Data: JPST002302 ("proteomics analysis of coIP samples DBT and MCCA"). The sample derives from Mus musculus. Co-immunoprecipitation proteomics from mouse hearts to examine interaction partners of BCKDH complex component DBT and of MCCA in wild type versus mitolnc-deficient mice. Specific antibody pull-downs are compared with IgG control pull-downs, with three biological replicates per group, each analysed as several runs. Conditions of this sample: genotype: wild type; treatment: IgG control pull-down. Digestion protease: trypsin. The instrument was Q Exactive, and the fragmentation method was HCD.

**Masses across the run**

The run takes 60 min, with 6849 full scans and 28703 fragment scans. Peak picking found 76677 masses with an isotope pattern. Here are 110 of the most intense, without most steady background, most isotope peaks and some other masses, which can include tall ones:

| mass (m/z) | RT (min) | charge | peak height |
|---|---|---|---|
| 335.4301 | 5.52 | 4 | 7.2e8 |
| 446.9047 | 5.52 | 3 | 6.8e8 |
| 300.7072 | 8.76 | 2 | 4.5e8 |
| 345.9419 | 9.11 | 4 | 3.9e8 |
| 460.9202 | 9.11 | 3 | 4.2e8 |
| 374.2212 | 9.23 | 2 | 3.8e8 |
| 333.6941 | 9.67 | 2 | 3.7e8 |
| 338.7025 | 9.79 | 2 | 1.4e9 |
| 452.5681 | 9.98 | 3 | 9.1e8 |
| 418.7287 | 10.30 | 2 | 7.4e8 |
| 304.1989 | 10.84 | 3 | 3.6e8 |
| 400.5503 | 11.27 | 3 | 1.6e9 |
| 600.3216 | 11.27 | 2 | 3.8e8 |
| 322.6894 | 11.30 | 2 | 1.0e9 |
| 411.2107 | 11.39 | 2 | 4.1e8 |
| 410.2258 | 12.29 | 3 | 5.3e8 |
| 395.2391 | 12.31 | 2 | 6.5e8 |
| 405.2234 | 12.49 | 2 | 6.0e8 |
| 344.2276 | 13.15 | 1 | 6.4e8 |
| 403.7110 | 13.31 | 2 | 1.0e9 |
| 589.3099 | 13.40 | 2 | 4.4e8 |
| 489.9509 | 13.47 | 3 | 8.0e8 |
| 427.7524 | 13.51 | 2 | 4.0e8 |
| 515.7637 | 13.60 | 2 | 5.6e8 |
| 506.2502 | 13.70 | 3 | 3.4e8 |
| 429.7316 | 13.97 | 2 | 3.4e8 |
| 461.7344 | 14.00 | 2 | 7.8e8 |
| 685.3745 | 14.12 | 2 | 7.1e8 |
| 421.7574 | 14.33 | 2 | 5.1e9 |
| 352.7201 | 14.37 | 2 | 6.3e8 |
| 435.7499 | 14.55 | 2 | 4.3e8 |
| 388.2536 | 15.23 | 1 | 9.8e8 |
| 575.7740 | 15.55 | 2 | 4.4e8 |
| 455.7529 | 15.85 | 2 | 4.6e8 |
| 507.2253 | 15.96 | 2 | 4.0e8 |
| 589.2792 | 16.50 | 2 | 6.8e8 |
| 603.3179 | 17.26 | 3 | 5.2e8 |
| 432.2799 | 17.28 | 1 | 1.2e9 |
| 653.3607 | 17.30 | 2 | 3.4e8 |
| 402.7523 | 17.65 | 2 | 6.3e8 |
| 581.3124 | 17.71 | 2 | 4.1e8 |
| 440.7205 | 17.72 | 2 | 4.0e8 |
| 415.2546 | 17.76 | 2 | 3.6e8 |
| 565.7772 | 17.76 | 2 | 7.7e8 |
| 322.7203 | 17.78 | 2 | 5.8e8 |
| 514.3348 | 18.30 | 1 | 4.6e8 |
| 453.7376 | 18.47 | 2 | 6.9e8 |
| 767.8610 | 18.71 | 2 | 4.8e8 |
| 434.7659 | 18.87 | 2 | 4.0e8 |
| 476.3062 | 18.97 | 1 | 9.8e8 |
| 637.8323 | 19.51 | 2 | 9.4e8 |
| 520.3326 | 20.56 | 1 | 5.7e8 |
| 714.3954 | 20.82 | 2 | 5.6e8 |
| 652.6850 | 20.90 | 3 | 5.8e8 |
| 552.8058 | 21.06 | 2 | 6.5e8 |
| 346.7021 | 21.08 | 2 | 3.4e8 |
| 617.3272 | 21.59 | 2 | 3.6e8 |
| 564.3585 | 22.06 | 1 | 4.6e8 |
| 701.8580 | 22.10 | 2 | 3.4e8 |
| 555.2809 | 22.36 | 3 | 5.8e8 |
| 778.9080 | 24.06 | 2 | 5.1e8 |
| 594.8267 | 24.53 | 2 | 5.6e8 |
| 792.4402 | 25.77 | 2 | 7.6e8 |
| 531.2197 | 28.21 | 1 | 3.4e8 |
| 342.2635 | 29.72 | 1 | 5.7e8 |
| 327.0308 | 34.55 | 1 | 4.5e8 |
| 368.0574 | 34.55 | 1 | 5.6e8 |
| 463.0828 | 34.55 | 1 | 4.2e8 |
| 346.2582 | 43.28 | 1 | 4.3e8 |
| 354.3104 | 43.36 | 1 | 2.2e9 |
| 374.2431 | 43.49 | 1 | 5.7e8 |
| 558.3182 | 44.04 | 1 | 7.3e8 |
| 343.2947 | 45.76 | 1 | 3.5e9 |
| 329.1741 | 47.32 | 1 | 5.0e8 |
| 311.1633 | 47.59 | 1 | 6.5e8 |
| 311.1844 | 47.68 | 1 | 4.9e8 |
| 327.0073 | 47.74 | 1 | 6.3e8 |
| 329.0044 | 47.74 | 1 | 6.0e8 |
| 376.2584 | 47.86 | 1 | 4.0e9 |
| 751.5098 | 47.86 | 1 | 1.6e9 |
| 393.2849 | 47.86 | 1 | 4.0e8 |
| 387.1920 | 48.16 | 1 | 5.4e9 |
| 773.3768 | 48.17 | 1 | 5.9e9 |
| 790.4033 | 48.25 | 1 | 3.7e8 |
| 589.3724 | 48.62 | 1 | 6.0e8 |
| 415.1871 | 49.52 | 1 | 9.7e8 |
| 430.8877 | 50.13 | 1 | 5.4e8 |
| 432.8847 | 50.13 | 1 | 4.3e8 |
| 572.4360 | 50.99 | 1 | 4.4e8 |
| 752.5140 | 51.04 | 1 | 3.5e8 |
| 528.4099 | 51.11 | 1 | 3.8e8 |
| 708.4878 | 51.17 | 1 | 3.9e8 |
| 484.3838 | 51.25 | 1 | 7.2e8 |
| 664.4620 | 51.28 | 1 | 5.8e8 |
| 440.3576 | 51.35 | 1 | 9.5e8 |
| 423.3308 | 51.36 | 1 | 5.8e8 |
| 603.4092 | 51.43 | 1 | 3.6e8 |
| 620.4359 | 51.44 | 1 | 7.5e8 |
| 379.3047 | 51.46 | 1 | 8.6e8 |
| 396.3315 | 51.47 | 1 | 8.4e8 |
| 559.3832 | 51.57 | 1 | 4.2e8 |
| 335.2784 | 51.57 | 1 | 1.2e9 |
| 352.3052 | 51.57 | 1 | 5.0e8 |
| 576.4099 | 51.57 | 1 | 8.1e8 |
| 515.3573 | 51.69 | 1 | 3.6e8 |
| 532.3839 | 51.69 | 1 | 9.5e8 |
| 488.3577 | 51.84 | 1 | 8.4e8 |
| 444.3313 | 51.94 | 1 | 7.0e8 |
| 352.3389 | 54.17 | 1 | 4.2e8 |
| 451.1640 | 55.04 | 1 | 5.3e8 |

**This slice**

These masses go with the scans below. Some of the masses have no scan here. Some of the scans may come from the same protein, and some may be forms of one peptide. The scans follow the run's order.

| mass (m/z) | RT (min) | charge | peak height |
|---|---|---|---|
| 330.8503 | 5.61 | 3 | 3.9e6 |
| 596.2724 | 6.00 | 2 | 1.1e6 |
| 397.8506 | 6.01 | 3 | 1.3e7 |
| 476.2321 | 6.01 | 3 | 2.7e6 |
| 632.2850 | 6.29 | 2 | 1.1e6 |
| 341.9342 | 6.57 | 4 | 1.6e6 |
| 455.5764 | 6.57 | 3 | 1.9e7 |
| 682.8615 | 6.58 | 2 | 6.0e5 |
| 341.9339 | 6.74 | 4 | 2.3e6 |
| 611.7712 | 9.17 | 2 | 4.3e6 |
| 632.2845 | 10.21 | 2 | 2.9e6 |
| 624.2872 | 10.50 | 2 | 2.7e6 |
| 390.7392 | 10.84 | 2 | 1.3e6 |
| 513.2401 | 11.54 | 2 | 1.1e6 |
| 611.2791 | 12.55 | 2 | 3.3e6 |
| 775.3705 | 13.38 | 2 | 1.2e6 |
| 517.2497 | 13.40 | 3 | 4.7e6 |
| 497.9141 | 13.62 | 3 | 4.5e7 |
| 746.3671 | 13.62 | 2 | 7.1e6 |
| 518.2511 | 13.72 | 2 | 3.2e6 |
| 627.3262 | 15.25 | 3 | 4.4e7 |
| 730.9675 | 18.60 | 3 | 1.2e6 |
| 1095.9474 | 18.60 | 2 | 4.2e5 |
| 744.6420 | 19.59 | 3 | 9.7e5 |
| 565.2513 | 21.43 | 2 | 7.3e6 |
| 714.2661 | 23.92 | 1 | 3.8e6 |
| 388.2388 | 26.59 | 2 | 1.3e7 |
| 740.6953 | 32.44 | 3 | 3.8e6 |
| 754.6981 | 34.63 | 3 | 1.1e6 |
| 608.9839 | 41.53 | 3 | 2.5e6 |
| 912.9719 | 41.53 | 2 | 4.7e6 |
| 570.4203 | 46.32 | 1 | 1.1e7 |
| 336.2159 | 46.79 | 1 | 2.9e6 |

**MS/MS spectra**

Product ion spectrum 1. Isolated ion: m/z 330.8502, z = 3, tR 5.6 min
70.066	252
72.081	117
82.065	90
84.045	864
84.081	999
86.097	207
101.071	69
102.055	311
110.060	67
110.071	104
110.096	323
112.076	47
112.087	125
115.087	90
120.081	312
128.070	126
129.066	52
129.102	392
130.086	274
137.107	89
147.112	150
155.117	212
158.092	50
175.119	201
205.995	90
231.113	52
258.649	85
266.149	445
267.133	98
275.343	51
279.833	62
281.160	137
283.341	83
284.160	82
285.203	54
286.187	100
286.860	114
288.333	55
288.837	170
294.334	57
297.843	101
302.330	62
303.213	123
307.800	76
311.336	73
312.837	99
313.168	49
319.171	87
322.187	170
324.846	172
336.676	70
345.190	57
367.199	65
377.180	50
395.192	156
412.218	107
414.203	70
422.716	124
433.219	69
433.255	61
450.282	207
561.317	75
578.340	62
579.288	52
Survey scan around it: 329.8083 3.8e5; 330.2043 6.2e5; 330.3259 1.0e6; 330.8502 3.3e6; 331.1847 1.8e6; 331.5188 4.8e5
Fragment matches:
y(1): 147.112
y(2): 303.213
y(3): 450.282
y(4): 578.340
b(2): 284.160
b(6)(2+): 422.716
y(1)-H2O: 129.102
y(1)-NH3: 130.086
y(2)-H2O: 285.203
y(2)-NH3: 286.187
y(3)-NH3: 433.255
y(4)-NH3: 561.317
y(4)-NH3(2+): 281.160
y(5)-H2O(2+): 345.190
b(2)-H2O: 266.149
b(2)-NH3: 267.133
b(3)-H2O: 395.192
b(6)-NH3(2+): 414.203
a(1): 128.070
precursor-H2O(3+): 324.846
E-H2O immonium: 84.045
K-NH3 immonium: 84.081
Q immonium: 101.071
E immonium: 102.055
R-NH3 immonium: 112.087
F immonium: 120.081
Peptide call: (+26)-EKEQFRK
Probability correct: 80%
Source protein: Heterogeneous nuclear ribonucleoproteins A2/B1 (Hnrnpa2b1, O88569), if the peptide is right

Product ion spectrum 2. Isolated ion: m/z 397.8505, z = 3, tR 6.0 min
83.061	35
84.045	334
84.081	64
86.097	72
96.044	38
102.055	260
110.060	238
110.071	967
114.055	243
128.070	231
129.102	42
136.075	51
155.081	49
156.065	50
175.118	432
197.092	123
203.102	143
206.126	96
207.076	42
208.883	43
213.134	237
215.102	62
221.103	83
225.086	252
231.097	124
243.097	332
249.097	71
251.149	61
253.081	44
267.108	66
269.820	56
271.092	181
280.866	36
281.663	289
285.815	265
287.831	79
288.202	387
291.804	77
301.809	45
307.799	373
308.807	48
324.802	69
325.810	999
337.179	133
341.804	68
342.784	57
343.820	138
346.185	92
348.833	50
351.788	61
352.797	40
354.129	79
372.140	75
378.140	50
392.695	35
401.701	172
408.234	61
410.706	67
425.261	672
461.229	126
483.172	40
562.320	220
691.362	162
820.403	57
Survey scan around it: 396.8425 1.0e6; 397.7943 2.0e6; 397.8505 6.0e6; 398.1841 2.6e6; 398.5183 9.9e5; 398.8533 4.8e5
Fragment matches:
y(1): 175.118
y(2): 288.202
y(3): 425.261
y(3)(2+): 213.134
y(4): 562.320
y(4)(2+): 281.663
y(5): 691.362
y(5)(2+): 346.185
y(6): 820.403
y(6)(2+): 410.706
y(7)(2+): 461.229
b(1): 156.065
b(2): 271.092
b(3): 372.140
y(3)-NH3: 408.234
y(5)-H2O(2+): 337.179
y(6)-H2O(2+): 401.701
b(2)-H2O: 253.081
b(3)-H2O: 354.129
b(4)-H2O: 483.172
a(1): 128.070
a(2): 243.097
internal-TE-CO: 203.102
internal-TE: 231.097
internal-EH-H2O: 249.097
internal-HL: 251.149
internal-EH: 267.108
E-H2O immonium: 84.045
L/I immonium: 86.097
E immonium: 102.055
H immonium: 110.071
Peptide call: (+26)-EDTEEHHLR
Probability correct: 85%
Source protein: Heterogeneous nuclear ribonucleoproteins A2/B1 (Hnrnpa2b1, O88569) (or a close relative)

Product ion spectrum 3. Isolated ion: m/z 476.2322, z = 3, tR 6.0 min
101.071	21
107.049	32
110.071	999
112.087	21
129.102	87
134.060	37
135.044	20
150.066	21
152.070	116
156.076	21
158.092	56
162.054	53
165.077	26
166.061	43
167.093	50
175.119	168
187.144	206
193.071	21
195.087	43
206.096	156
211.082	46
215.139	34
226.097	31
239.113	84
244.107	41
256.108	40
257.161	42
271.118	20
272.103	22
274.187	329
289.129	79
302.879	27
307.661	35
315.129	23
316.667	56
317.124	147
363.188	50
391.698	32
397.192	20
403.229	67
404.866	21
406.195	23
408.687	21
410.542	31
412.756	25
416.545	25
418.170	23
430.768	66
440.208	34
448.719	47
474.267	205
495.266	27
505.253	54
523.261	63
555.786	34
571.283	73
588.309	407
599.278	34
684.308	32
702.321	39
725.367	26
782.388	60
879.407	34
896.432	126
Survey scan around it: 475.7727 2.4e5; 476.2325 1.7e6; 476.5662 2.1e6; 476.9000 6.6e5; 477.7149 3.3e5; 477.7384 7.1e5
Fragment matches:
y(1): 175.119
y(2): 274.187
y(3): 403.229
y(4): 474.267
y(5): 588.309
y(6): 725.367
y(6)(2+): 363.188
y(7): 782.388
y(7)(2+): 391.698
y(8): 896.432
y(8)(2+): 448.719
y(10)(2+): 555.786
b(2): 317.124
b(3): 418.170
b(6): 702.321
y(1)-NH3: 158.092
y(2)-NH3: 257.161
y(5)-NH3: 571.283
y(8)-NH3: 879.407
y(8)-NH3(2+): 440.208
b(6)-H2O: 684.308
a(2): 289.129
internal-GH-CO: 167.093
internal-TI-CO: 187.144
internal-GH: 195.087
internal-TI: 215.139
internal-NAE: 315.129
H immonium: 110.071
R-NH3 immonium: 112.087
Peptide call: YH(ox)TINGHNAEVR
Probability correct: 75%
Source protein: Heterogeneous nuclear ribonucleoproteins A2/B1 (Hnrnpa2b1, O88569), if the peptide is right

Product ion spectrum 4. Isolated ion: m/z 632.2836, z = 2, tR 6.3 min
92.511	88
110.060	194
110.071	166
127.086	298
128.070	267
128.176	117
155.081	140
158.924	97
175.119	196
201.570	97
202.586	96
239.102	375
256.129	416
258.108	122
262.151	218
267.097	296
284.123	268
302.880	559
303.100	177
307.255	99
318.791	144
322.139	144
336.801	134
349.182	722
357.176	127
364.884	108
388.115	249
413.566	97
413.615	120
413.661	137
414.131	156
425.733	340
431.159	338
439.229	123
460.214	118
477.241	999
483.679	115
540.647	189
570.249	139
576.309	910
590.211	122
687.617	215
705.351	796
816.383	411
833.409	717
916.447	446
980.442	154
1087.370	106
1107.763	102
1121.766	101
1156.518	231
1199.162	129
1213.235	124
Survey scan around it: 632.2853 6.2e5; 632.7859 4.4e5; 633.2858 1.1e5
Fragment matches:
y(1): 175.119
y(2): 262.151
y(3): 349.182
y(4): 477.241
y(5): 576.309
y(6): 705.351
y(7): 833.409
y(8): 980.442
b(1): 155.081
b(2): 284.123
b(3): 431.159
y(4)-NH3: 460.214
y(7)-NH3: 816.383
y(8)-CH4SO: 916.447
b(2)-NH3: 267.097
b(3)-NH3: 414.131
a(1): 127.086
a(2): 256.129
internal-QE: 258.108
internal-QEV: 357.176
Peptide call: (+26)-QEM(ox)QEVQSSR
Probability correct: 85%
Source protein: Heterogeneous nuclear ribonucleoproteins A2/B1 (Hnrnpa2b1, O88569)

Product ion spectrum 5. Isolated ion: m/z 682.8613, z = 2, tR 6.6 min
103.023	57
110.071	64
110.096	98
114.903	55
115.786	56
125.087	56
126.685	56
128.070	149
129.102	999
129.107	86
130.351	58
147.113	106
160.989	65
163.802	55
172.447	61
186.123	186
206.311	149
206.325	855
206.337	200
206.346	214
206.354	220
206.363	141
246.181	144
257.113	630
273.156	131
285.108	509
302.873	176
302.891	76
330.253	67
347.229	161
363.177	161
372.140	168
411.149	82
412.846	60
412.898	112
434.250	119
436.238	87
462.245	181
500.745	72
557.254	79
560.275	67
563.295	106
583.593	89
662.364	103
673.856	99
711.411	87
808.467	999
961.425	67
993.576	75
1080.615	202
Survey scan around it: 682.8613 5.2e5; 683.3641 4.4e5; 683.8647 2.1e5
Fragment matches:
y(1): 147.113
y(2): 246.181
y(3): 347.229
y(7): 711.411
y(8): 808.467
y(10): 993.576
y(11): 1080.615
b(2): 285.108
b(3): 372.140
b(5): 557.254
b(11)(2+): 560.275
y(1)-H2O: 129.102
b(4)-H2O: 411.149
b(10)-H2O(2+): 500.745
a(1): 128.070
a(2): 257.113
precursor-H2O(2+): 673.856
internal-GK: 186.123
internal-SGK: 273.156
internal-PGAH: 363.177
internal-PGAHV: 462.245
internal-PGAHVT: 563.295
H immonium: 110.071
Peptide call: (+26)-EESGKPGAHVTVK
Probability correct: 85%
Source protein: Heterogeneous nuclear ribonucleoproteins A2/B1 (Hnrnpa2b1, O88569)

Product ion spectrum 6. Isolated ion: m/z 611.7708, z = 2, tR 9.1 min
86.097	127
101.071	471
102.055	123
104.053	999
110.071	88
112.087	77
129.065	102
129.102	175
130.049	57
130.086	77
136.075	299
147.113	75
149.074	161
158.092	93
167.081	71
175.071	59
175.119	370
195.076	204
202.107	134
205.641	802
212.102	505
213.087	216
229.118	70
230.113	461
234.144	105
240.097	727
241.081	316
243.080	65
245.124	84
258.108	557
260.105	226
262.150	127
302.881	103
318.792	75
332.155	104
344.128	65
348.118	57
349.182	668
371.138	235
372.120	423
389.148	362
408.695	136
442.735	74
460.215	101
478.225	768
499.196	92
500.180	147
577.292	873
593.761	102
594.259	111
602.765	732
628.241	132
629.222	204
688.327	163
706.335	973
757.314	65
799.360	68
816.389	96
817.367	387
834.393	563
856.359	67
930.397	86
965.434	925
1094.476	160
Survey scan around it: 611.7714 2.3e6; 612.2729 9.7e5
Compared with scan 4, the neutral mass is about 41.03 Da lighter. Recurring here: scan 4's y(1), y(2) and y(3).
Fragment matches:
y(1): 175.119
y(2): 262.150
y(3): 349.182
y(4): 478.225
y(5): 577.292
y(6): 706.335
y(7): 834.393
y(8): 965.434
y(9): 1094.476
b(2): 258.108
b(3): 389.148
y(1)-NH3: 158.092
y(2)-NH3: 245.124
y(3)-NH3: 332.155
y(4)-H2O: 460.215
y(6)-H2O: 688.327
y(7)-H2O: 816.389
y(7)-NH3: 817.367
y(7)-H2O(2+): 408.695
b(2)-H2O: 240.097
b(2)-NH3: 241.081
b(3)-H2O: 371.138
b(3)-NH3: 372.120
b(4)-H2O: 499.196
b(4)-NH3: 500.180
b(5)-H2O: 628.241
b(5)-NH3: 629.222
a(1): 101.071
a(2): 230.113
precursor-H2O(2+): 602.765
internal-SS: 175.071
internal-EV: 229.118
internal-MQ: 260.105
E immonium: 102.055
M immonium: 104.053
R-NH3 immonium: 112.087
Peptide call: QEMQEVQ(deam)SSR
Probability correct: 99%
Source protein: Heterogeneous nuclear ribonucleoproteins A2/B1 (Hnrnpa2b1, O88569)

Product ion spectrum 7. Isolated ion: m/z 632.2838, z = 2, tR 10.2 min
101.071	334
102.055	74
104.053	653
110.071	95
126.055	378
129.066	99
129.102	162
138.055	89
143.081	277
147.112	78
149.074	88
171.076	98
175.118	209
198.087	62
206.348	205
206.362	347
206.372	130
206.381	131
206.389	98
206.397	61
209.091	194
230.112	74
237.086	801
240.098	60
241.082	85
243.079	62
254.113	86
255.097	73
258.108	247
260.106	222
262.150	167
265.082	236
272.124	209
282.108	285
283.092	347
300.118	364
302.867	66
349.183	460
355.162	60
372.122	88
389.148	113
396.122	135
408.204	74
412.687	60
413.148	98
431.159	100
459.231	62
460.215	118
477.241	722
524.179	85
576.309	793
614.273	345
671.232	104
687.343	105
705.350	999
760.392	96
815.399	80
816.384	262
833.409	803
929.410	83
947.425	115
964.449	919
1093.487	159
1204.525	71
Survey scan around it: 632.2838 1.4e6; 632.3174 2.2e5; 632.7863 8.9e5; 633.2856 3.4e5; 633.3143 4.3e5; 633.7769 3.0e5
Compared with scan 6, this peptide measures about 41.03 Da heavier. Recurring here: scan 6's y(1), y(2) and y(3).
Fragment matches:
y(1): 175.118
y(2): 262.150
y(3): 349.183
y(4): 477.241
y(5): 576.309
y(6): 705.350
y(7): 833.409
y(8): 964.449
y(9): 1093.487
b(1): 171.076
b(2): 300.118
b(3): 431.159
y(4)-H2O: 459.231
y(4)-NH3: 460.215
y(6)-H2O: 687.343
y(7)-H2O: 815.399
y(7)-NH3: 816.384
y(7)-H2O(2+): 408.204
y(8)-NH3: 947.425
b(2)-H2O: 282.108
b(2)-NH3: 283.092
b(3)-H2O: 413.148
b(5)-NH3: 671.232
a(1): 143.081
a(2): 272.124
internal-QE-CO: 230.112
internal-QE-H2O: 240.098
internal-QE: 258.108
internal-MQ: 260.106
internal-EMQ: 389.148
Q immonium: 101.071
E immonium: 102.055
M immonium: 104.053
Peptide call: (ac)-QEMQEVQSSR
Probability correct: 85%
Source protein: Heterogeneous nuclear ribonucleoproteins A2/B1 (Hnrnpa2b1, O88569)

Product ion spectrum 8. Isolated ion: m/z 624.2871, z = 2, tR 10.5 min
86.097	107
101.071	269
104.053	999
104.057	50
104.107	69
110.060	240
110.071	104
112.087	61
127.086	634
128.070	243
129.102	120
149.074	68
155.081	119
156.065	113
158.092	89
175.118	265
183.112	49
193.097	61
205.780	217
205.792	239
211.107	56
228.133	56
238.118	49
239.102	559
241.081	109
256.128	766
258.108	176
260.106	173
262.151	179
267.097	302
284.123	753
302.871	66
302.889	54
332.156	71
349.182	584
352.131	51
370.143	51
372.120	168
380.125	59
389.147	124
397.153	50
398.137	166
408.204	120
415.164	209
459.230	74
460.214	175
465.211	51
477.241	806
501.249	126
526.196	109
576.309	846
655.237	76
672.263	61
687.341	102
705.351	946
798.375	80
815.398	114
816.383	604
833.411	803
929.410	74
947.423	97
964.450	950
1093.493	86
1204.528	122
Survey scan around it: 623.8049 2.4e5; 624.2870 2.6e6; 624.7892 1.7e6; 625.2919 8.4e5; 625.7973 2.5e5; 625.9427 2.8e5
Compared with scan 4, this peptide measures about 15.99 Da lighter. Recurring here: scan 4's b(2), y(1), y(2), y(3), y(4), y(5), y(6) and y(7). Shifted by that mass: that scan's b(3) to 415.164, y(8) to 964.450.
Fragment matches:
y(1): 175.118
y(2): 262.151
y(3): 349.182
y(4): 477.241
y(5): 576.309
y(6): 705.351
y(7): 833.411
y(8): 964.450
y(9): 1093.493
b(1): 155.081
b(2): 284.123
b(3): 415.164
b(5): 672.263
y(1)-NH3: 158.092
y(3)-NH3: 332.156
y(4)-H2O: 459.230
y(4)-NH3: 460.214
y(6)-H2O: 687.341
y(7)-H2O: 815.398
y(7)-NH3: 816.383
y(7)-H2O(2+): 408.204
y(8)-NH3: 947.423
b(2)-NH3: 267.097
b(3)-H2O: 397.153
b(3)-NH3: 398.137
b(4)-NH3: 526.196
b(5)-NH3: 655.237
a(1): 127.086
a(2): 256.128
internal-VQ: 228.133
internal-QE: 258.108
internal-MQ: 260.106
internal-EMQ: 389.147
Q immonium: 101.071
M immonium: 104.053
R-NH3 immonium: 112.087
Peptide call: (+26)-QEMQEVQSSR
Probability correct: 90%
Source protein: Heterogeneous nuclear ribonucleoproteins A2/B1 (Hnrnpa2b1, O88569)

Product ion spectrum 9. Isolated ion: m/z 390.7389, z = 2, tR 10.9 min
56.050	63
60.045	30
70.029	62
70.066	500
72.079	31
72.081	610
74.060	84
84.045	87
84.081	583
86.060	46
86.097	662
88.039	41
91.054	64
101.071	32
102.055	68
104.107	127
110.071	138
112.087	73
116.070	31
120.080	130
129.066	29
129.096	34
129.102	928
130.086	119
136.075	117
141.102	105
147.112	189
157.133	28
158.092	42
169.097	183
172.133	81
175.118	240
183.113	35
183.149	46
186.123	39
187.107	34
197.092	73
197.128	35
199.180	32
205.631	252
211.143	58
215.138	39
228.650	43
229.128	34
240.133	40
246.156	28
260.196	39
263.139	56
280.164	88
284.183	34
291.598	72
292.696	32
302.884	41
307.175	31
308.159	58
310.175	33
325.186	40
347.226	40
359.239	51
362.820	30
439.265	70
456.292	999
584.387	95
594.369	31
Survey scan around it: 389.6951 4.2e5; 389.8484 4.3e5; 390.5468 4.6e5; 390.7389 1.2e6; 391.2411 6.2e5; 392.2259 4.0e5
Fragment matches:
y(1): 175.118
y(2): 246.156
y(3): 359.239
y(4): 456.292
y(4)(2+): 228.650
b(1): 84.045
b(2): 197.128
b(3): 325.186
y(1)-NH3: 158.092
y(2)-NH3: 229.128
y(4)-NH3: 439.265
b(3)-H2O: 307.175
b(3)-NH3: 308.159
a(1): 56.050
P immonium: 70.066
L/I immonium: 86.097
Q immonium: 101.071
R-NH3 immonium: 112.087
Peptide call: (+26)-GLQPIAR
Probability correct: 45%

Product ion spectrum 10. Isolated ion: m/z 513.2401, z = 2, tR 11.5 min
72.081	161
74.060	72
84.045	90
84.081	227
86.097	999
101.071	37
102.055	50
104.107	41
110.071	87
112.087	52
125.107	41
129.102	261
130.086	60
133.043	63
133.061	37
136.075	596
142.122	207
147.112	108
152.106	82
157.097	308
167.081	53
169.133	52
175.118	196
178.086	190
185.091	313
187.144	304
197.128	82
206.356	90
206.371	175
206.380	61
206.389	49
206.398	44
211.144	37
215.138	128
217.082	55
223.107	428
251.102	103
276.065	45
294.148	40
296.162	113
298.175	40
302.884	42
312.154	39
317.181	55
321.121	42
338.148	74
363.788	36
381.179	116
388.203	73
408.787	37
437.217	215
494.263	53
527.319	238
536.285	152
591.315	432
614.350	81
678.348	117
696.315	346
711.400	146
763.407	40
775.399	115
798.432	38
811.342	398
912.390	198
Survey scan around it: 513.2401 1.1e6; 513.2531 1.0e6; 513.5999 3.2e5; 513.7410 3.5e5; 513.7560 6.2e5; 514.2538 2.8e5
Fragment matches:
y(1): 175.118
y(2): 338.148
y(3): 437.217
y(4): 536.285
y(5): 696.315
y(6): 811.342
y(7): 912.390
b(2): 215.138
y(2)-NH3: 321.121
b(2)-H2O: 197.128
b(3)-H2O: 312.154
a(2): 187.144
V immonium: 72.081
T immonium: 74.060
L/I immonium: 86.097
R-NH3 immonium: 112.087
C(cam) immonium: 133.043
Peptide call: LTDC(cam)VVM(diox)R
Probability correct: 90%
Source protein: Heterogeneous nuclear ribonucleoproteins A2/B1 (Hnrnpa2b1, O88569) (or a close relative)

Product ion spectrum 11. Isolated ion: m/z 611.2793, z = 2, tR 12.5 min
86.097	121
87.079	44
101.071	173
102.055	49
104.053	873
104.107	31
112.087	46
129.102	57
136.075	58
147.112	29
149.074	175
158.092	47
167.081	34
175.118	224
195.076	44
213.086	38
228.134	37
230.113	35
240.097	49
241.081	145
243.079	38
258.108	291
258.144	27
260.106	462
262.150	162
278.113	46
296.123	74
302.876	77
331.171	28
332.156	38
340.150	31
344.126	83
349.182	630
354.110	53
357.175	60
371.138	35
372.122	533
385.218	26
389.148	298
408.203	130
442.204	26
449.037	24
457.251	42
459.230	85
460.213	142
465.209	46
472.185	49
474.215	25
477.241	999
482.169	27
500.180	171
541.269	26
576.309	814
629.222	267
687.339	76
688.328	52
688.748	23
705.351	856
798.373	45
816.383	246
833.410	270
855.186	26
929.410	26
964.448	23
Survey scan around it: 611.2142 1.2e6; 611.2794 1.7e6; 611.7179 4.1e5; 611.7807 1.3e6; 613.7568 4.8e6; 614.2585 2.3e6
Compared with scan 6, the neutral mass is about 0.98 Da lighter. Recurring here: scan 6's b(2), b(3), y(1), y(2) and y(3). Moved by the same mass: that scan's y(4) to 477.241, y(5) to 576.309, y(6) to 705.351, y(7) to 833.410, y(8) to 964.448.
Fragment matches:
y(1): 175.118
y(2): 262.150
y(3): 349.182
y(4): 477.241
y(5): 576.309
y(6): 705.351
y(7): 833.410
y(8): 964.448
b(2): 258.108
b(3): 389.148
y(1)-NH3: 158.092
y(3)-H2O: 331.171
y(3)-NH3: 332.156
y(4)-H2O: 459.230
y(4)-NH3: 460.213
y(6)-H2O: 687.339
y(6)-NH3: 688.328
y(7)-NH3: 816.383
y(7)-H2O(2+): 408.203
y(8)-NH3(2+): 474.215
b(2)-H2O: 240.097
b(2)-NH3: 241.081
b(3)-H2O: 371.138
b(3)-NH3: 372.122
b(4)-NH3: 500.180
b(5)-NH3: 629.222
a(1): 101.071
a(2): 230.113
internal-VQ: 228.134
internal-MQ: 260.106
internal-QEV: 357.175
E immonium: 102.055
M immonium: 104.053
R-NH3 immonium: 112.087
Peptide call: QEMQEVQSSR
Probability correct: 99%
Source protein: Heterogeneous nuclear ribonucleoproteins A2/B1 (Hnrnpa2b1, O88569)

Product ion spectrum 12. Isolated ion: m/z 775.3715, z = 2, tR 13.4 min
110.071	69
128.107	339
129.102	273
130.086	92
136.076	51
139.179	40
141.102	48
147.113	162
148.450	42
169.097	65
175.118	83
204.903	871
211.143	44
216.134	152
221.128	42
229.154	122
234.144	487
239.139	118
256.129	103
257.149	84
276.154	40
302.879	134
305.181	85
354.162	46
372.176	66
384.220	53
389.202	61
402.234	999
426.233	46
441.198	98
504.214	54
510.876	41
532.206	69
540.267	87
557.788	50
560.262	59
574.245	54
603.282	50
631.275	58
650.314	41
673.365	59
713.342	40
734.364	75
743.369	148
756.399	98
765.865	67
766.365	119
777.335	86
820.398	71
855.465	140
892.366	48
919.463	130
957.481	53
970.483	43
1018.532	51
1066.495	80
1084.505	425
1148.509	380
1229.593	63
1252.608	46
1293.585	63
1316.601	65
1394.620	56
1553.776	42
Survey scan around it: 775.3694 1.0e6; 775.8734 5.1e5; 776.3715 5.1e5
Fragment matches:
y(1): 147.113
y(2): 234.144
y(3): 305.181
y(4): 402.234
y(6): 673.365
y(7): 820.398
y(8): 919.463
y(9): 1018.532
y(11): 1293.585
b(2): 257.149
b(3): 372.176
b(4): 532.206
b(5): 631.275
b(9): 1148.509
b(11): 1316.601
y(1)-H2O: 129.102
y(1)-NH3: 130.086
y(2)-H2O: 216.134
y(4)-H2O: 384.220
y(7)-CH4SO: 756.399
y(8)-CH4SO: 855.465
y(11)-CH4SO: 1229.593
b(2)-H2O: 239.139
b(3)-H2O: 354.162
b(9)-CH4SO: 1084.505
a(1): 128.107
a(2): 229.154
a(4): 504.214
a(5): 603.282
precursor-CH4SO(2+): 743.369
precursor-H2O(2+): 766.365
internal-PA-CO: 141.102
internal-PA: 169.097
internal-PAS: 256.129
Peptide call: (ac)-LTDC(cam)VVM(ox)RDPASK
Probability correct: 90%
Source protein: Heterogeneous nuclear ribonucleoproteins A2/B1 (Hnrnpa2b1, O88569)

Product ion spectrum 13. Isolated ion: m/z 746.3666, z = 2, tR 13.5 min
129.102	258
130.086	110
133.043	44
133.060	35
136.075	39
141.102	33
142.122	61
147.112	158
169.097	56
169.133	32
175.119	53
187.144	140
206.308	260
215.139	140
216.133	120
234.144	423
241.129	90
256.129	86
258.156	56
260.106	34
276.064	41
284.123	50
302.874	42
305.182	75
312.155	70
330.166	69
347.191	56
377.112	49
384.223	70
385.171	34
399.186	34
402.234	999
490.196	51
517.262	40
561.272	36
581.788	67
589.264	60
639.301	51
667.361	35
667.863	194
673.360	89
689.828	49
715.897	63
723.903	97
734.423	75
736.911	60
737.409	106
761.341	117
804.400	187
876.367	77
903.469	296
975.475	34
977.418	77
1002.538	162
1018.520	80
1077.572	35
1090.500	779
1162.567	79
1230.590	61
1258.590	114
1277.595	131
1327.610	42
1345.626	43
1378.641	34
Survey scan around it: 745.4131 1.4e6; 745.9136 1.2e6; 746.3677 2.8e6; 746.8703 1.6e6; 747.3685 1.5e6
Compared with scan 12, the neutral mass is about 58.01 Da lighter. Recurring here: that scan's y(1), y(2), y(3), y(4) and y(6). Shifted by that mass: that scan's b(9) to 1090.500, b(11) to 1258.590.
Fragment matches:
y(1): 147.112
y(2): 234.144
y(3): 305.182
y(4): 402.234
y(5): 517.262
y(6): 673.360
y(7): 804.400
y(8): 903.469
y(9): 1002.538
y(10): 1162.567
y(10)(2+): 581.788
y(11): 1277.595
y(11)(2+): 639.301
y(12): 1378.641
y(12)(2+): 689.828
b(2): 215.139
b(3): 330.166
b(4): 490.196
b(5): 589.264
b(8): 975.475
b(9): 1090.500
b(11): 1258.590
b(12): 1345.626
y(1)-H2O: 129.102
y(1)-NH3: 130.086
y(2)-H2O: 216.133
y(4)-H2O: 384.223
b(3)-H2O: 312.155
b(12)-H2O: 1327.610
a(2): 187.144
a(5): 561.272
a(11): 1230.590
internal-PA-CO: 141.102
internal-PA: 169.097
internal-PAS: 256.129
internal-C(cam)V: 260.106
internal-DC(cam): 276.064
internal-DPA: 284.123
internal-TDC(cam): 377.112
C(cam) immonium: 133.043
Peptide call: LTDC(cam)VVMRDPASK
Probability correct: 99%
Source protein: Heterogeneous nuclear ribonucleoproteins A2/B1 (Hnrnpa2b1, O88569)

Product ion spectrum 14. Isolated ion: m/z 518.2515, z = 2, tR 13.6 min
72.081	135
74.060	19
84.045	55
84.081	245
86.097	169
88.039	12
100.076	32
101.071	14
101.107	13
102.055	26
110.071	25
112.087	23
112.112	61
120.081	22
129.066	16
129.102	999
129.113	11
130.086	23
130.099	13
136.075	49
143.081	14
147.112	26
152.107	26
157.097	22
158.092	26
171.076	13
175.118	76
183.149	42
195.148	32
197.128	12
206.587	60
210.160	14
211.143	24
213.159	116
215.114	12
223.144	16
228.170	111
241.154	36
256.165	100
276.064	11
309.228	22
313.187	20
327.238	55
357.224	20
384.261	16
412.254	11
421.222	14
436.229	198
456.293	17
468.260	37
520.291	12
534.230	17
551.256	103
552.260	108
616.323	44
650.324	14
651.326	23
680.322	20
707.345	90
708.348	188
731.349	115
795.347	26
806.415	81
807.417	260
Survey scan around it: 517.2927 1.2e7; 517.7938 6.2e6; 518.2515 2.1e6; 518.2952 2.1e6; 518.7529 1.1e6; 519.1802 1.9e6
Fragment matches:
y(1): 175.118
y(3): 421.222
y(4): 520.291
y(5): 680.322
y(6): 795.347
b(2): 241.154
y(1)-NH3: 158.092
y(3)-CH4SO: 357.224
y(4)-CH4SO: 456.293
y(5)-CH4SO: 616.323
y(6)-CH4SO: 731.349
b(2)-H2O: 223.144
a(1): 112.112
a(2): 213.159
V immonium: 72.081
T immonium: 74.060
L/I immonium: 86.097
D immonium: 88.039
R-NH3 immonium: 112.087
R immonium: 129.113
Peptide call: (+26)-LTDC(cam)VVM(ox)R
Probability correct: 75%
Source protein: Heterogeneous nuclear ribonucleoproteins A2/B1 (Hnrnpa2b1, O88569) (or a close relative), if the peptide is right

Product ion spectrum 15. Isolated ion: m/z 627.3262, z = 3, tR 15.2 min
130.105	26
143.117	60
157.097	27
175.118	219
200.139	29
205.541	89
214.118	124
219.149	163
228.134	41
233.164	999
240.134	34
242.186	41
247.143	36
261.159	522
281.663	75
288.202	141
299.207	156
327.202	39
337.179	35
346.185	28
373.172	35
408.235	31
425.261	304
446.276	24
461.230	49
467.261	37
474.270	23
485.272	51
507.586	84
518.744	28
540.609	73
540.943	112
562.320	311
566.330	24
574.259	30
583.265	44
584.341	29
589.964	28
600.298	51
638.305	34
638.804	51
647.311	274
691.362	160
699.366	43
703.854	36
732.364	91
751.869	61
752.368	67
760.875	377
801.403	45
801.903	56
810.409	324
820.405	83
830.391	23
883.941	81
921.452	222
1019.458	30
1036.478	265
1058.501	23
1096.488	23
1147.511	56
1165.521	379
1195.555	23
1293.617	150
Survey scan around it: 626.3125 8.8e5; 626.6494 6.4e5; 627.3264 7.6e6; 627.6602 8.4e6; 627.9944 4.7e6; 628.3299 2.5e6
Fragment matches:
y(1): 175.118
y(2): 288.202
y(3): 425.261
y(4): 562.320
y(4)(2+): 281.663
y(5): 691.362
y(5)(2+): 346.185
y(6): 820.405
y(7): 921.452
y(7)(2+): 461.230
y(8): 1036.478
y(8)(2+): 518.744
y(9): 1165.521
y(9)(2+): 583.265
y(10): 1293.617
y(10)(2+): 647.311
y(11)(2+): 703.854
y(12)(2+): 732.364
y(13)(2+): 760.875
y(13)(3+): 507.586
y(14)(2+): 810.409
y(14)(3+): 540.609
y(15)(2+): 883.941
b(2): 261.159
b(5): 474.270
y(3)-NH3: 408.235
y(5)-H2O(2+): 337.179
y(8)-NH3: 1019.458
y(9)-H2O: 1147.511
y(9)-H2O(2+): 574.259
y(10)-H2O(2+): 638.305
y(10)-NH3(2+): 638.804
y(13)-H2O(2+): 751.869
y(13)-NH3(2+): 752.368
y(14)-H2O(2+): 801.403
y(14)-NH3(2+): 801.903
a(2): 233.164
a(5): 446.276
internal-VG: 157.097
internal-VGG: 214.118
internal-FV-CO: 219.149
internal-GGI: 228.134
internal-IK: 242.186
internal-FV: 247.143
internal-GIK: 299.207
internal-VGGI: 327.202
internal-KED: 373.172
y(14)(3+) 13C: 540.943
Peptide call: IFVGGIKEDTEEHHLR
Probability correct: 50%
Could also be: LFVGGIKEDTEEHHLR (50%)
Leucine and isoleucine cannot be told apart here.
Source protein: Heterogeneous nuclear ribonucleoproteins A2/B1 (Hnrnpa2b1, O88569) (or a close relative)

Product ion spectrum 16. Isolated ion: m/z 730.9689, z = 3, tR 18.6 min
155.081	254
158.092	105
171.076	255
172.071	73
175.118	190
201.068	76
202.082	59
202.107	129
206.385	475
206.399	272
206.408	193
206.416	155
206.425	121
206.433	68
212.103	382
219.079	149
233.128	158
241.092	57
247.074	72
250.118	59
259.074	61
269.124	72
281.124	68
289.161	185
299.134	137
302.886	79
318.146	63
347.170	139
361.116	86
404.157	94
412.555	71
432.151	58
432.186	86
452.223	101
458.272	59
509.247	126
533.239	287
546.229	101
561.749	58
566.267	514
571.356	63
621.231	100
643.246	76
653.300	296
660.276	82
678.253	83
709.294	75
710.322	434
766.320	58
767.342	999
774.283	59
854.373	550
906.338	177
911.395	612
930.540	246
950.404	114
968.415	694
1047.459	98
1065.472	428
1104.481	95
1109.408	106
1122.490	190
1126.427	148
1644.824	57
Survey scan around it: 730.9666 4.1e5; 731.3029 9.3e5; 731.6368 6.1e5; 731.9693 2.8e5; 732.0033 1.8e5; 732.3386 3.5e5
Fragment matches:
y(1): 175.118
y(3): 289.161
y(4): 452.223
y(5): 509.247
y(6): 566.267
y(7): 653.300
y(8): 710.322
y(9): 767.342
y(10): 854.373
y(11): 911.395
y(12): 968.415
y(13): 1065.472
y(13)(2+): 533.239
y(14): 1122.490
y(14)(2+): 561.749
b(2): 247.074
b(4): 361.116
b(6): 621.231
b(7): 678.253
b(10): 906.338
b(12): 1126.427
y(1)-NH3: 158.092
y(7)-H2O(2+): 318.146
y(12)-H2O: 950.404
y(13)-H2O: 1047.459
y(14)-H2O: 1104.481
b(9)-H2O: 774.283
a(2): 219.079
internal-GP: 155.081
internal-GN: 172.071
internal-GGS: 202.082
internal-GGP: 212.103
internal-GPGG: 269.124
internal-PGGS: 299.134
internal-NYGP: 432.186
internal-PYGGGN: 546.229
Peptide call: N(deam)MGGPYGGGNYGPGGSGGSGGYGGR
Probability correct: 95%
Source protein: Heterogeneous nuclear ribonucleoproteins A2/B1 (Hnrnpa2b1, O88569)

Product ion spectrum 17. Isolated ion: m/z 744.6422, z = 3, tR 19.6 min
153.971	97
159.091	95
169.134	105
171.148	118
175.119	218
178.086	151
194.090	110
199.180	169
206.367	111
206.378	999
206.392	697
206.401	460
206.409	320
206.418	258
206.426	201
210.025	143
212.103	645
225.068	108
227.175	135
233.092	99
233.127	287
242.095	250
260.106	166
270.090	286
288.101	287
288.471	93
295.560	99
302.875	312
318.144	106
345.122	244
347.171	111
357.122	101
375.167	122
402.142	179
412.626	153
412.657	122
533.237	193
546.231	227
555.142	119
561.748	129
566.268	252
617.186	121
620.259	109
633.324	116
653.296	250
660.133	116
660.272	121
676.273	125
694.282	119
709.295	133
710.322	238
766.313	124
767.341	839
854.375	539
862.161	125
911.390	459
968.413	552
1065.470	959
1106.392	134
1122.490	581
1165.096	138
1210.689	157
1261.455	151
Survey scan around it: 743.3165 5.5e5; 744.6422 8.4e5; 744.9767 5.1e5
Relative to scan 16, the neutral mass is about 41.02 Da heavier. Recurring here: scan 16's y(9), y(10), y(11), y(12), y(13), y(13)(2+), y(14) and y(14)(2+). Moved by the same mass: that scan's b(2) to 288.101, b(4) to 402.142.
Fragment matches:
y(1): 175.119
y(6): 566.268
y(7): 653.296
y(8): 710.322
y(9): 767.341
y(10): 854.375
y(11): 911.390
y(12): 968.413
y(13): 1065.470
y(13)(2+): 533.237
y(14): 1122.490
y(14)(2+): 561.748
b(2): 288.101
b(3): 345.122
b(4): 402.142
y(7)-H2O(2+): 318.144
y(9)-H2O(2+): 375.167
b(2)-H2O: 270.090
a(2): 260.106
internal-GGP: 212.103
internal-PYGGGN: 546.231
Peptide call: (ac)-NMGGPYGGGNYGPGGSGGSGGYGGR
Probability correct: 85%
Source protein: Heterogeneous nuclear ribonucleoproteins A2/B1 (Hnrnpa2b1, O88569)

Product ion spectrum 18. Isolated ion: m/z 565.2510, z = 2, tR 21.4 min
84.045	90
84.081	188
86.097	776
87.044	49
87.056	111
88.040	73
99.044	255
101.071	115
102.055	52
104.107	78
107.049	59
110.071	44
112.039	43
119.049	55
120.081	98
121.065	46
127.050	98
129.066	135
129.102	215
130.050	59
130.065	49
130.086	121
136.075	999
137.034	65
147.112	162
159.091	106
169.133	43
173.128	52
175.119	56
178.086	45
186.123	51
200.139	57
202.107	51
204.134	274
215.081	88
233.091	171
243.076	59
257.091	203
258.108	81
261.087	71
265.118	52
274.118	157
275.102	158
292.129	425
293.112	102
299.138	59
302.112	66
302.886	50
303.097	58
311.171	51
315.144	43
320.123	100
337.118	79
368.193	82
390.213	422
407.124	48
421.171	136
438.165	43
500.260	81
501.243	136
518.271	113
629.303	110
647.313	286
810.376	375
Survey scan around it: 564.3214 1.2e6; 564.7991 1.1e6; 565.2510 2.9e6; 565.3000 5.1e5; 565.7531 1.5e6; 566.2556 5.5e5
Fragment matches:
y(1): 147.112
y(2): 204.134
y(3): 390.213
y(4): 518.271
y(5): 647.313
y(6): 810.376
b(2): 320.123
y(1)-H2O: 129.102
y(1)-NH3: 130.086
y(2)-H2O: 186.123
y(4)-H2O: 500.260
y(4)-NH3: 501.243
y(5)-H2O: 629.303
b(2)-H2O: 302.112
b(2)-NH3: 303.097
a(1): 129.066
a(2): 292.129
internal-EQ: 258.108
internal-YE-CO: 265.118
internal-YE-H2O: 275.102
internal-YE: 293.112
internal-QW: 315.144
internal-YEQ: 421.171
E-H2O immonium: 84.045
K-NH3 immonium: 84.081
N immonium: 87.056
Q immonium: 101.071
E immonium: 102.055
Y immonium: 136.075
W immonium: 159.091
Peptide call: (ac)-NYYEQWGK
Probability correct: 80%
Source protein: Heterogeneous nuclear ribonucleoproteins A2/B1 (Hnrnpa2b1, O88569), if the peptide is right

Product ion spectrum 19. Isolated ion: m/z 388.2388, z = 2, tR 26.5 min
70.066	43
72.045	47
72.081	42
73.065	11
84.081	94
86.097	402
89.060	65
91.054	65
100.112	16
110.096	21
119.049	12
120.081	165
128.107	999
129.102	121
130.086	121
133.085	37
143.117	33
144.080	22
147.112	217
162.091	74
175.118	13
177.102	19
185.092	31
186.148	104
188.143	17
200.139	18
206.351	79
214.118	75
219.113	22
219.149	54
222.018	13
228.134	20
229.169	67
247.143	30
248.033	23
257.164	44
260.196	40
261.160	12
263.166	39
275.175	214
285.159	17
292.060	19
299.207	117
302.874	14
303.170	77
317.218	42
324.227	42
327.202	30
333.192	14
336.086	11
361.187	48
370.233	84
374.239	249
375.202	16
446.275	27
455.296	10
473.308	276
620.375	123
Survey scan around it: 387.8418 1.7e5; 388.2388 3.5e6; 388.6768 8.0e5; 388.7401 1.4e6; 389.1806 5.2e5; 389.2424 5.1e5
Fragment matches:
y(1): 147.112
y(2): 260.196
y(3): 317.218
y(4): 374.239
y(5): 473.308
y(6): 620.375
b(2): 303.170
y(1)-H2O: 129.102
y(1)-NH3: 130.086
y(3)-H2O: 299.207
b(2)-H2O: 285.159
a(1): 128.107
a(2): 275.175
internal-VGG: 214.118
internal-FV-CO: 219.149
internal-GGI: 228.134
internal-FV: 247.143
internal-VGGI: 327.202
internal-FVGG: 361.187
V immonium: 72.081
K-NH3 immonium: 84.081
L/I immonium: 86.097
F immonium: 120.081
Peptide call: (ac)-IFVGGIK
Probability correct: 40%
Could also be: (ac)-LFVGGIK (40%); (ac)-LFVGGLK (5%)
Leucine and isoleucine cannot be told apart here.
Source protein: Heterogeneous nuclear ribonucleoproteins A2/B1 (Hnrnpa2b1, O88569) (or a close relative)

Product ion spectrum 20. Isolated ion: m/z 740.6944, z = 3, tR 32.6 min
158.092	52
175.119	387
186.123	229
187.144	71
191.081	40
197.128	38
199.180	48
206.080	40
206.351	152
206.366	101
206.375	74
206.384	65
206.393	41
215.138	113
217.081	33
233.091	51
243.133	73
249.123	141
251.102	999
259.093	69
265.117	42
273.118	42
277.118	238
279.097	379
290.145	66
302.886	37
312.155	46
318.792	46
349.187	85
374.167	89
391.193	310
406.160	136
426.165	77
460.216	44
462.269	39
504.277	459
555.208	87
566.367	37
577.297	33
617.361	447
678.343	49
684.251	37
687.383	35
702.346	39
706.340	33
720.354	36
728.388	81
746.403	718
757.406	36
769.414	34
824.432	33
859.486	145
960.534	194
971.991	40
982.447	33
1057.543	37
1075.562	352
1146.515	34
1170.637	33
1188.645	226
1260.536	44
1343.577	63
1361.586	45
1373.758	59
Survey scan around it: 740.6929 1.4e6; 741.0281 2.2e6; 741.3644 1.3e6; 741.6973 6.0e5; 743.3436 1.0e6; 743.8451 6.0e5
Fragment matches:
y(1): 175.119
y(2): 290.145
y(3): 391.193
y(4): 504.277
y(5): 617.361
y(6): 746.403
y(7): 859.486
y(8): 960.534
y(9): 1075.562
y(10): 1188.645
y(12): 1373.758
y(12)(2+): 687.383
b(2): 279.097
b(3): 426.165
b(4): 555.208
b(5): 684.251
b(10): 1260.536
b(11): 1361.586
y(1)-NH3: 158.092
y(2)-NH3: 273.118
y(3)-NH3: 374.167
y(6)-H2O: 728.388
y(9)-H2O: 1057.543
y(10)-H2O: 1170.637
y(14)-H2O(2+): 824.432
b(11)-H2O: 1343.577
a(2): 251.102
internal-GK: 186.123
internal-TI-CO: 187.144
internal-TI-H2O: 197.128
internal-TI: 215.138
internal-DT: 217.081
internal-IE: 243.133
internal-FE-CO: 249.123
internal-EE: 259.093
internal-FE: 277.118
internal-YGK: 349.187
internal-FEE: 406.160
internal-YGKI: 462.269
Peptide call: DYFEEYGKIDTIEIITDR
Probability correct: 99%
Source protein: Heterogeneous nuclear ribonucleoproteins A2/B1 (Hnrnpa2b1, O88569)

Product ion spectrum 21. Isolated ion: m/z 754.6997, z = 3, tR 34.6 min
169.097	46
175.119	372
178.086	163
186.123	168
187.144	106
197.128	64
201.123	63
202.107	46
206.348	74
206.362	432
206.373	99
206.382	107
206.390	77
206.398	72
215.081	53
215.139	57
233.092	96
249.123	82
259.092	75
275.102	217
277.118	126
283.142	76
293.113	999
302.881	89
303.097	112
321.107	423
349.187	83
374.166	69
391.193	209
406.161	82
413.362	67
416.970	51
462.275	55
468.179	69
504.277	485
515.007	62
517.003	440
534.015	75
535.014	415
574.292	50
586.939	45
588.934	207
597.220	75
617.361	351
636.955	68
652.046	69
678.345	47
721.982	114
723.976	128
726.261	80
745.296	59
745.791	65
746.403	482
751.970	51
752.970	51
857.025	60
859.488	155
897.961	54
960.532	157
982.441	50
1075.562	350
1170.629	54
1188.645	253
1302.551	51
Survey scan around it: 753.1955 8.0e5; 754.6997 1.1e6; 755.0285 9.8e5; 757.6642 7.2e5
Compared with scan 20, this peptide measures about 42.02 Da heavier. Shared peaks include scan 20's y(3), y(4), y(5), y(6), y(7), y(8), y(9) and y(10). Moved by the same mass: that scan's b(2) to 321.107, b(3) to 468.179, b(4) to 597.220, b(5) to 726.261, b(10) to 1302.551.
Fragment matches:
y(1): 175.119
y(3): 391.193
y(4): 504.277
y(5): 617.361
y(6): 746.403
y(7): 859.488
y(8): 960.532
y(9): 1075.562
y(10): 1188.645
y(15)(2+): 897.961
b(2): 321.107
b(3): 468.179
b(4): 597.220
b(5): 726.261
b(10): 1302.551
y(3)-NH3: 374.166
y(10)-H2O: 1170.629
b(2)-H2O: 303.097
a(2): 293.113
internal-GK: 186.123
internal-TI-CO: 187.144
internal-TI-H2O: 197.128
internal-TI: 215.139
internal-FE-CO: 249.123
internal-EE: 259.092
internal-FE: 277.118
internal-YGK: 349.187
internal-FEE: 406.161
Peptide call: (ac)-DYFEEYGKIDTIEIITDR
Probability correct: 85%
Source protein: Heterogeneous nuclear ribonucleoproteins A2/B1 (Hnrnpa2b1, O88569)

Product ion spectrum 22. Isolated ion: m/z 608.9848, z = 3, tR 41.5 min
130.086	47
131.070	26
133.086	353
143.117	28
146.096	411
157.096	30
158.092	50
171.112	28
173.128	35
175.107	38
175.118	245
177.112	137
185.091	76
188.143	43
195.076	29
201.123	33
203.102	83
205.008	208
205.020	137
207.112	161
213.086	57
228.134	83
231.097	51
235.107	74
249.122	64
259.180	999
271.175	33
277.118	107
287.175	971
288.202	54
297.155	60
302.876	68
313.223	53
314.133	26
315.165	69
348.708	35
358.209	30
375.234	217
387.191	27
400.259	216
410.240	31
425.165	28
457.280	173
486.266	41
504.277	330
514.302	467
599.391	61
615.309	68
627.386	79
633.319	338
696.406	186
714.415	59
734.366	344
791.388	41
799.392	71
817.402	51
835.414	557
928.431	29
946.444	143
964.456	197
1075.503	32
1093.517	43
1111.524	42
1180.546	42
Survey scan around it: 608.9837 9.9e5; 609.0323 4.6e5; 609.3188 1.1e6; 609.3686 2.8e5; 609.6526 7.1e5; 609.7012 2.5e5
Fragment matches:
y(1): 175.118
y(2): 288.202
y(3): 375.234
y(4): 504.277
y(5): 633.319
y(6): 734.366
y(7): 835.414
y(8): 964.456
y(9): 1111.524
b(2): 287.175
b(3): 400.259
b(4): 457.280
b(5): 514.302
b(6): 627.386
b(7): 714.415
y(1)-NH3: 158.092
y(2)-NH3: 271.175
y(3)-NH3: 358.209
y(4)-H2O: 486.266
y(5)-H2O: 615.309
y(7)-H2O: 817.402
y(8)-H2O: 946.444
y(9)-H2O: 1093.517
y(10)-H2O: 1180.546
b(7)-H2O: 696.406
a(2): 259.180
a(6): 599.391
internal-IG-CO: 143.117
internal-IG: 171.112
internal-LS-CO: 173.128
internal-TT-CO: 175.107
internal-TT-H2O: 185.091
internal-LS: 201.123
internal-TT: 203.102
internal-SF-CO: 207.112
internal-ET-H2O: 213.086
internal-IGG: 228.134
internal-ET: 231.097
internal-SF: 235.107
internal-FE-CO: 249.122
internal-FE: 277.118
internal-GGLS: 315.165
Peptide call: (+26)-LFIGGLSFETTEESLR
Probability correct: 90%
Source protein: Heterogeneous nuclear ribonucleoproteins A2/B1 (Hnrnpa2b1, O88569)

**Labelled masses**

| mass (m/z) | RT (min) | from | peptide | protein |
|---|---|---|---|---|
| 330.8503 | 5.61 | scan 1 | (+26)-EKEQFRK (uncertain) | Hnrnpa2b1, if the peptide is right |
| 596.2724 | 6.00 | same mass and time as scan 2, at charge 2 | (+26)-EDTEEHHLR | Hnrnpa2b1 (or a close relative) |
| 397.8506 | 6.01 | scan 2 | (+26)-EDTEEHHLR | Hnrnpa2b1 (or a close relative) |
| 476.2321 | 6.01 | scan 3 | YH(ox)TINGHNAEVR (uncertain) | Hnrnpa2b1, if the peptide is right |
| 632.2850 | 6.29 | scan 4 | (+26)-QEM(ox)QEVQSSR | Hnrnpa2b1 |
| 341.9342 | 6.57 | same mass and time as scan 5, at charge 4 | (+26)-EESGKPGAHVTVK | Hnrnpa2b1 |
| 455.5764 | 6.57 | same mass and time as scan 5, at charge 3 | (+26)-EESGKPGAHVTVK | Hnrnpa2b1 |
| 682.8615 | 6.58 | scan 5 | (+26)-EESGKPGAHVTVK | Hnrnpa2b1 |
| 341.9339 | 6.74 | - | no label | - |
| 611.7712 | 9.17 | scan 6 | QEMQEVQ(deam)SSR | Hnrnpa2b1 |
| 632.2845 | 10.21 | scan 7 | (ac)-QEMQEVQSSR | Hnrnpa2b1 |
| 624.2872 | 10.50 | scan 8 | (+26)-QEMQEVQSSR | Hnrnpa2b1 |
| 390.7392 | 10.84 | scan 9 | (+26)-GLQPIAR (only a guess) | - |
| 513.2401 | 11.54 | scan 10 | LTDC(cam)VVM(diox)R | Hnrnpa2b1 (or a close relative) |
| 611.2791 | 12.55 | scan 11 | QEMQEVQSSR | Hnrnpa2b1 |
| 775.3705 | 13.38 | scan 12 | (ac)-LTDC(cam)VVM(ox)RDPASK | Hnrnpa2b1 |
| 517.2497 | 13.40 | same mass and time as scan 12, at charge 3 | (ac)-LTDC(cam)VVM(ox)RDPASK | Hnrnpa2b1 |
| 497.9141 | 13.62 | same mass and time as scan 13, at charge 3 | LTDC(cam)VVMRDPASK | Hnrnpa2b1 |
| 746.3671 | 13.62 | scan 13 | LTDC(cam)VVMRDPASK | Hnrnpa2b1 |
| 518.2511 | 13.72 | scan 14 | (+26)-LTDC(cam)VVM(ox)R (uncertain) | Hnrnpa2b1 (or a close relative), if the peptide is right |
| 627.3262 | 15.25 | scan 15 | IFVGGIKEDTEEHHLR (I or L uncertain) | Hnrnpa2b1 (or a close relative) |
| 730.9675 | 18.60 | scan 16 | N(deam)MGGPYGGGNYGPGGSGGSGGYGGR | Hnrnpa2b1 |
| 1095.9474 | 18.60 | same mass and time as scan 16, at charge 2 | N(deam)MGGPYGGGNYGPGGSGGSGGYGGR | Hnrnpa2b1 |
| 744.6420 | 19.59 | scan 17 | (ac)-NMGGPYGGGNYGPGGSGGSGGYGGR | Hnrnpa2b1 |
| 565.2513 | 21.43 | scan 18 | (ac)-NYYEQWGK (uncertain) | Hnrnpa2b1, if the peptide is right |
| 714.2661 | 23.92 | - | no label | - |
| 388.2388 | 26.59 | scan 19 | (ac)-IFVGGIK (I or L uncertain) | Hnrnpa2b1 (or a close relative) |
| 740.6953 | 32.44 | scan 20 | DYFEEYGKIDTIEIITDR | Hnrnpa2b1 |
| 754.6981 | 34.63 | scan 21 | (ac)-DYFEEYGKIDTIEIITDR | Hnrnpa2b1 |
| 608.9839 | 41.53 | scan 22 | (+26)-LFIGGLSFETTEESLR | Hnrnpa2b1 |
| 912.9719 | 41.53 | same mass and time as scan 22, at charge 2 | (+26)-LFIGGLSFETTEESLR | Hnrnpa2b1 |
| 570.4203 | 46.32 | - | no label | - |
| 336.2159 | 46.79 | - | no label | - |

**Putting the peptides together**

- Scans 2, 4, 5, 6, 7, 8, 10, 11, 12, 13, 15, 16, 17, 19, 20, 21 and 22: 10 peptides of Heterogeneous nuclear ribonucleoproteins A2/B1 (Hnrnpa2b1, O88569). These scans cover residues 23-38, 47-59, 100-112, 114-147, 191-200 and 326-350 of its 353 residues. 4 of the peptides could also come from a close relative. Scans 1, 3, 14 and 18 may belong here too.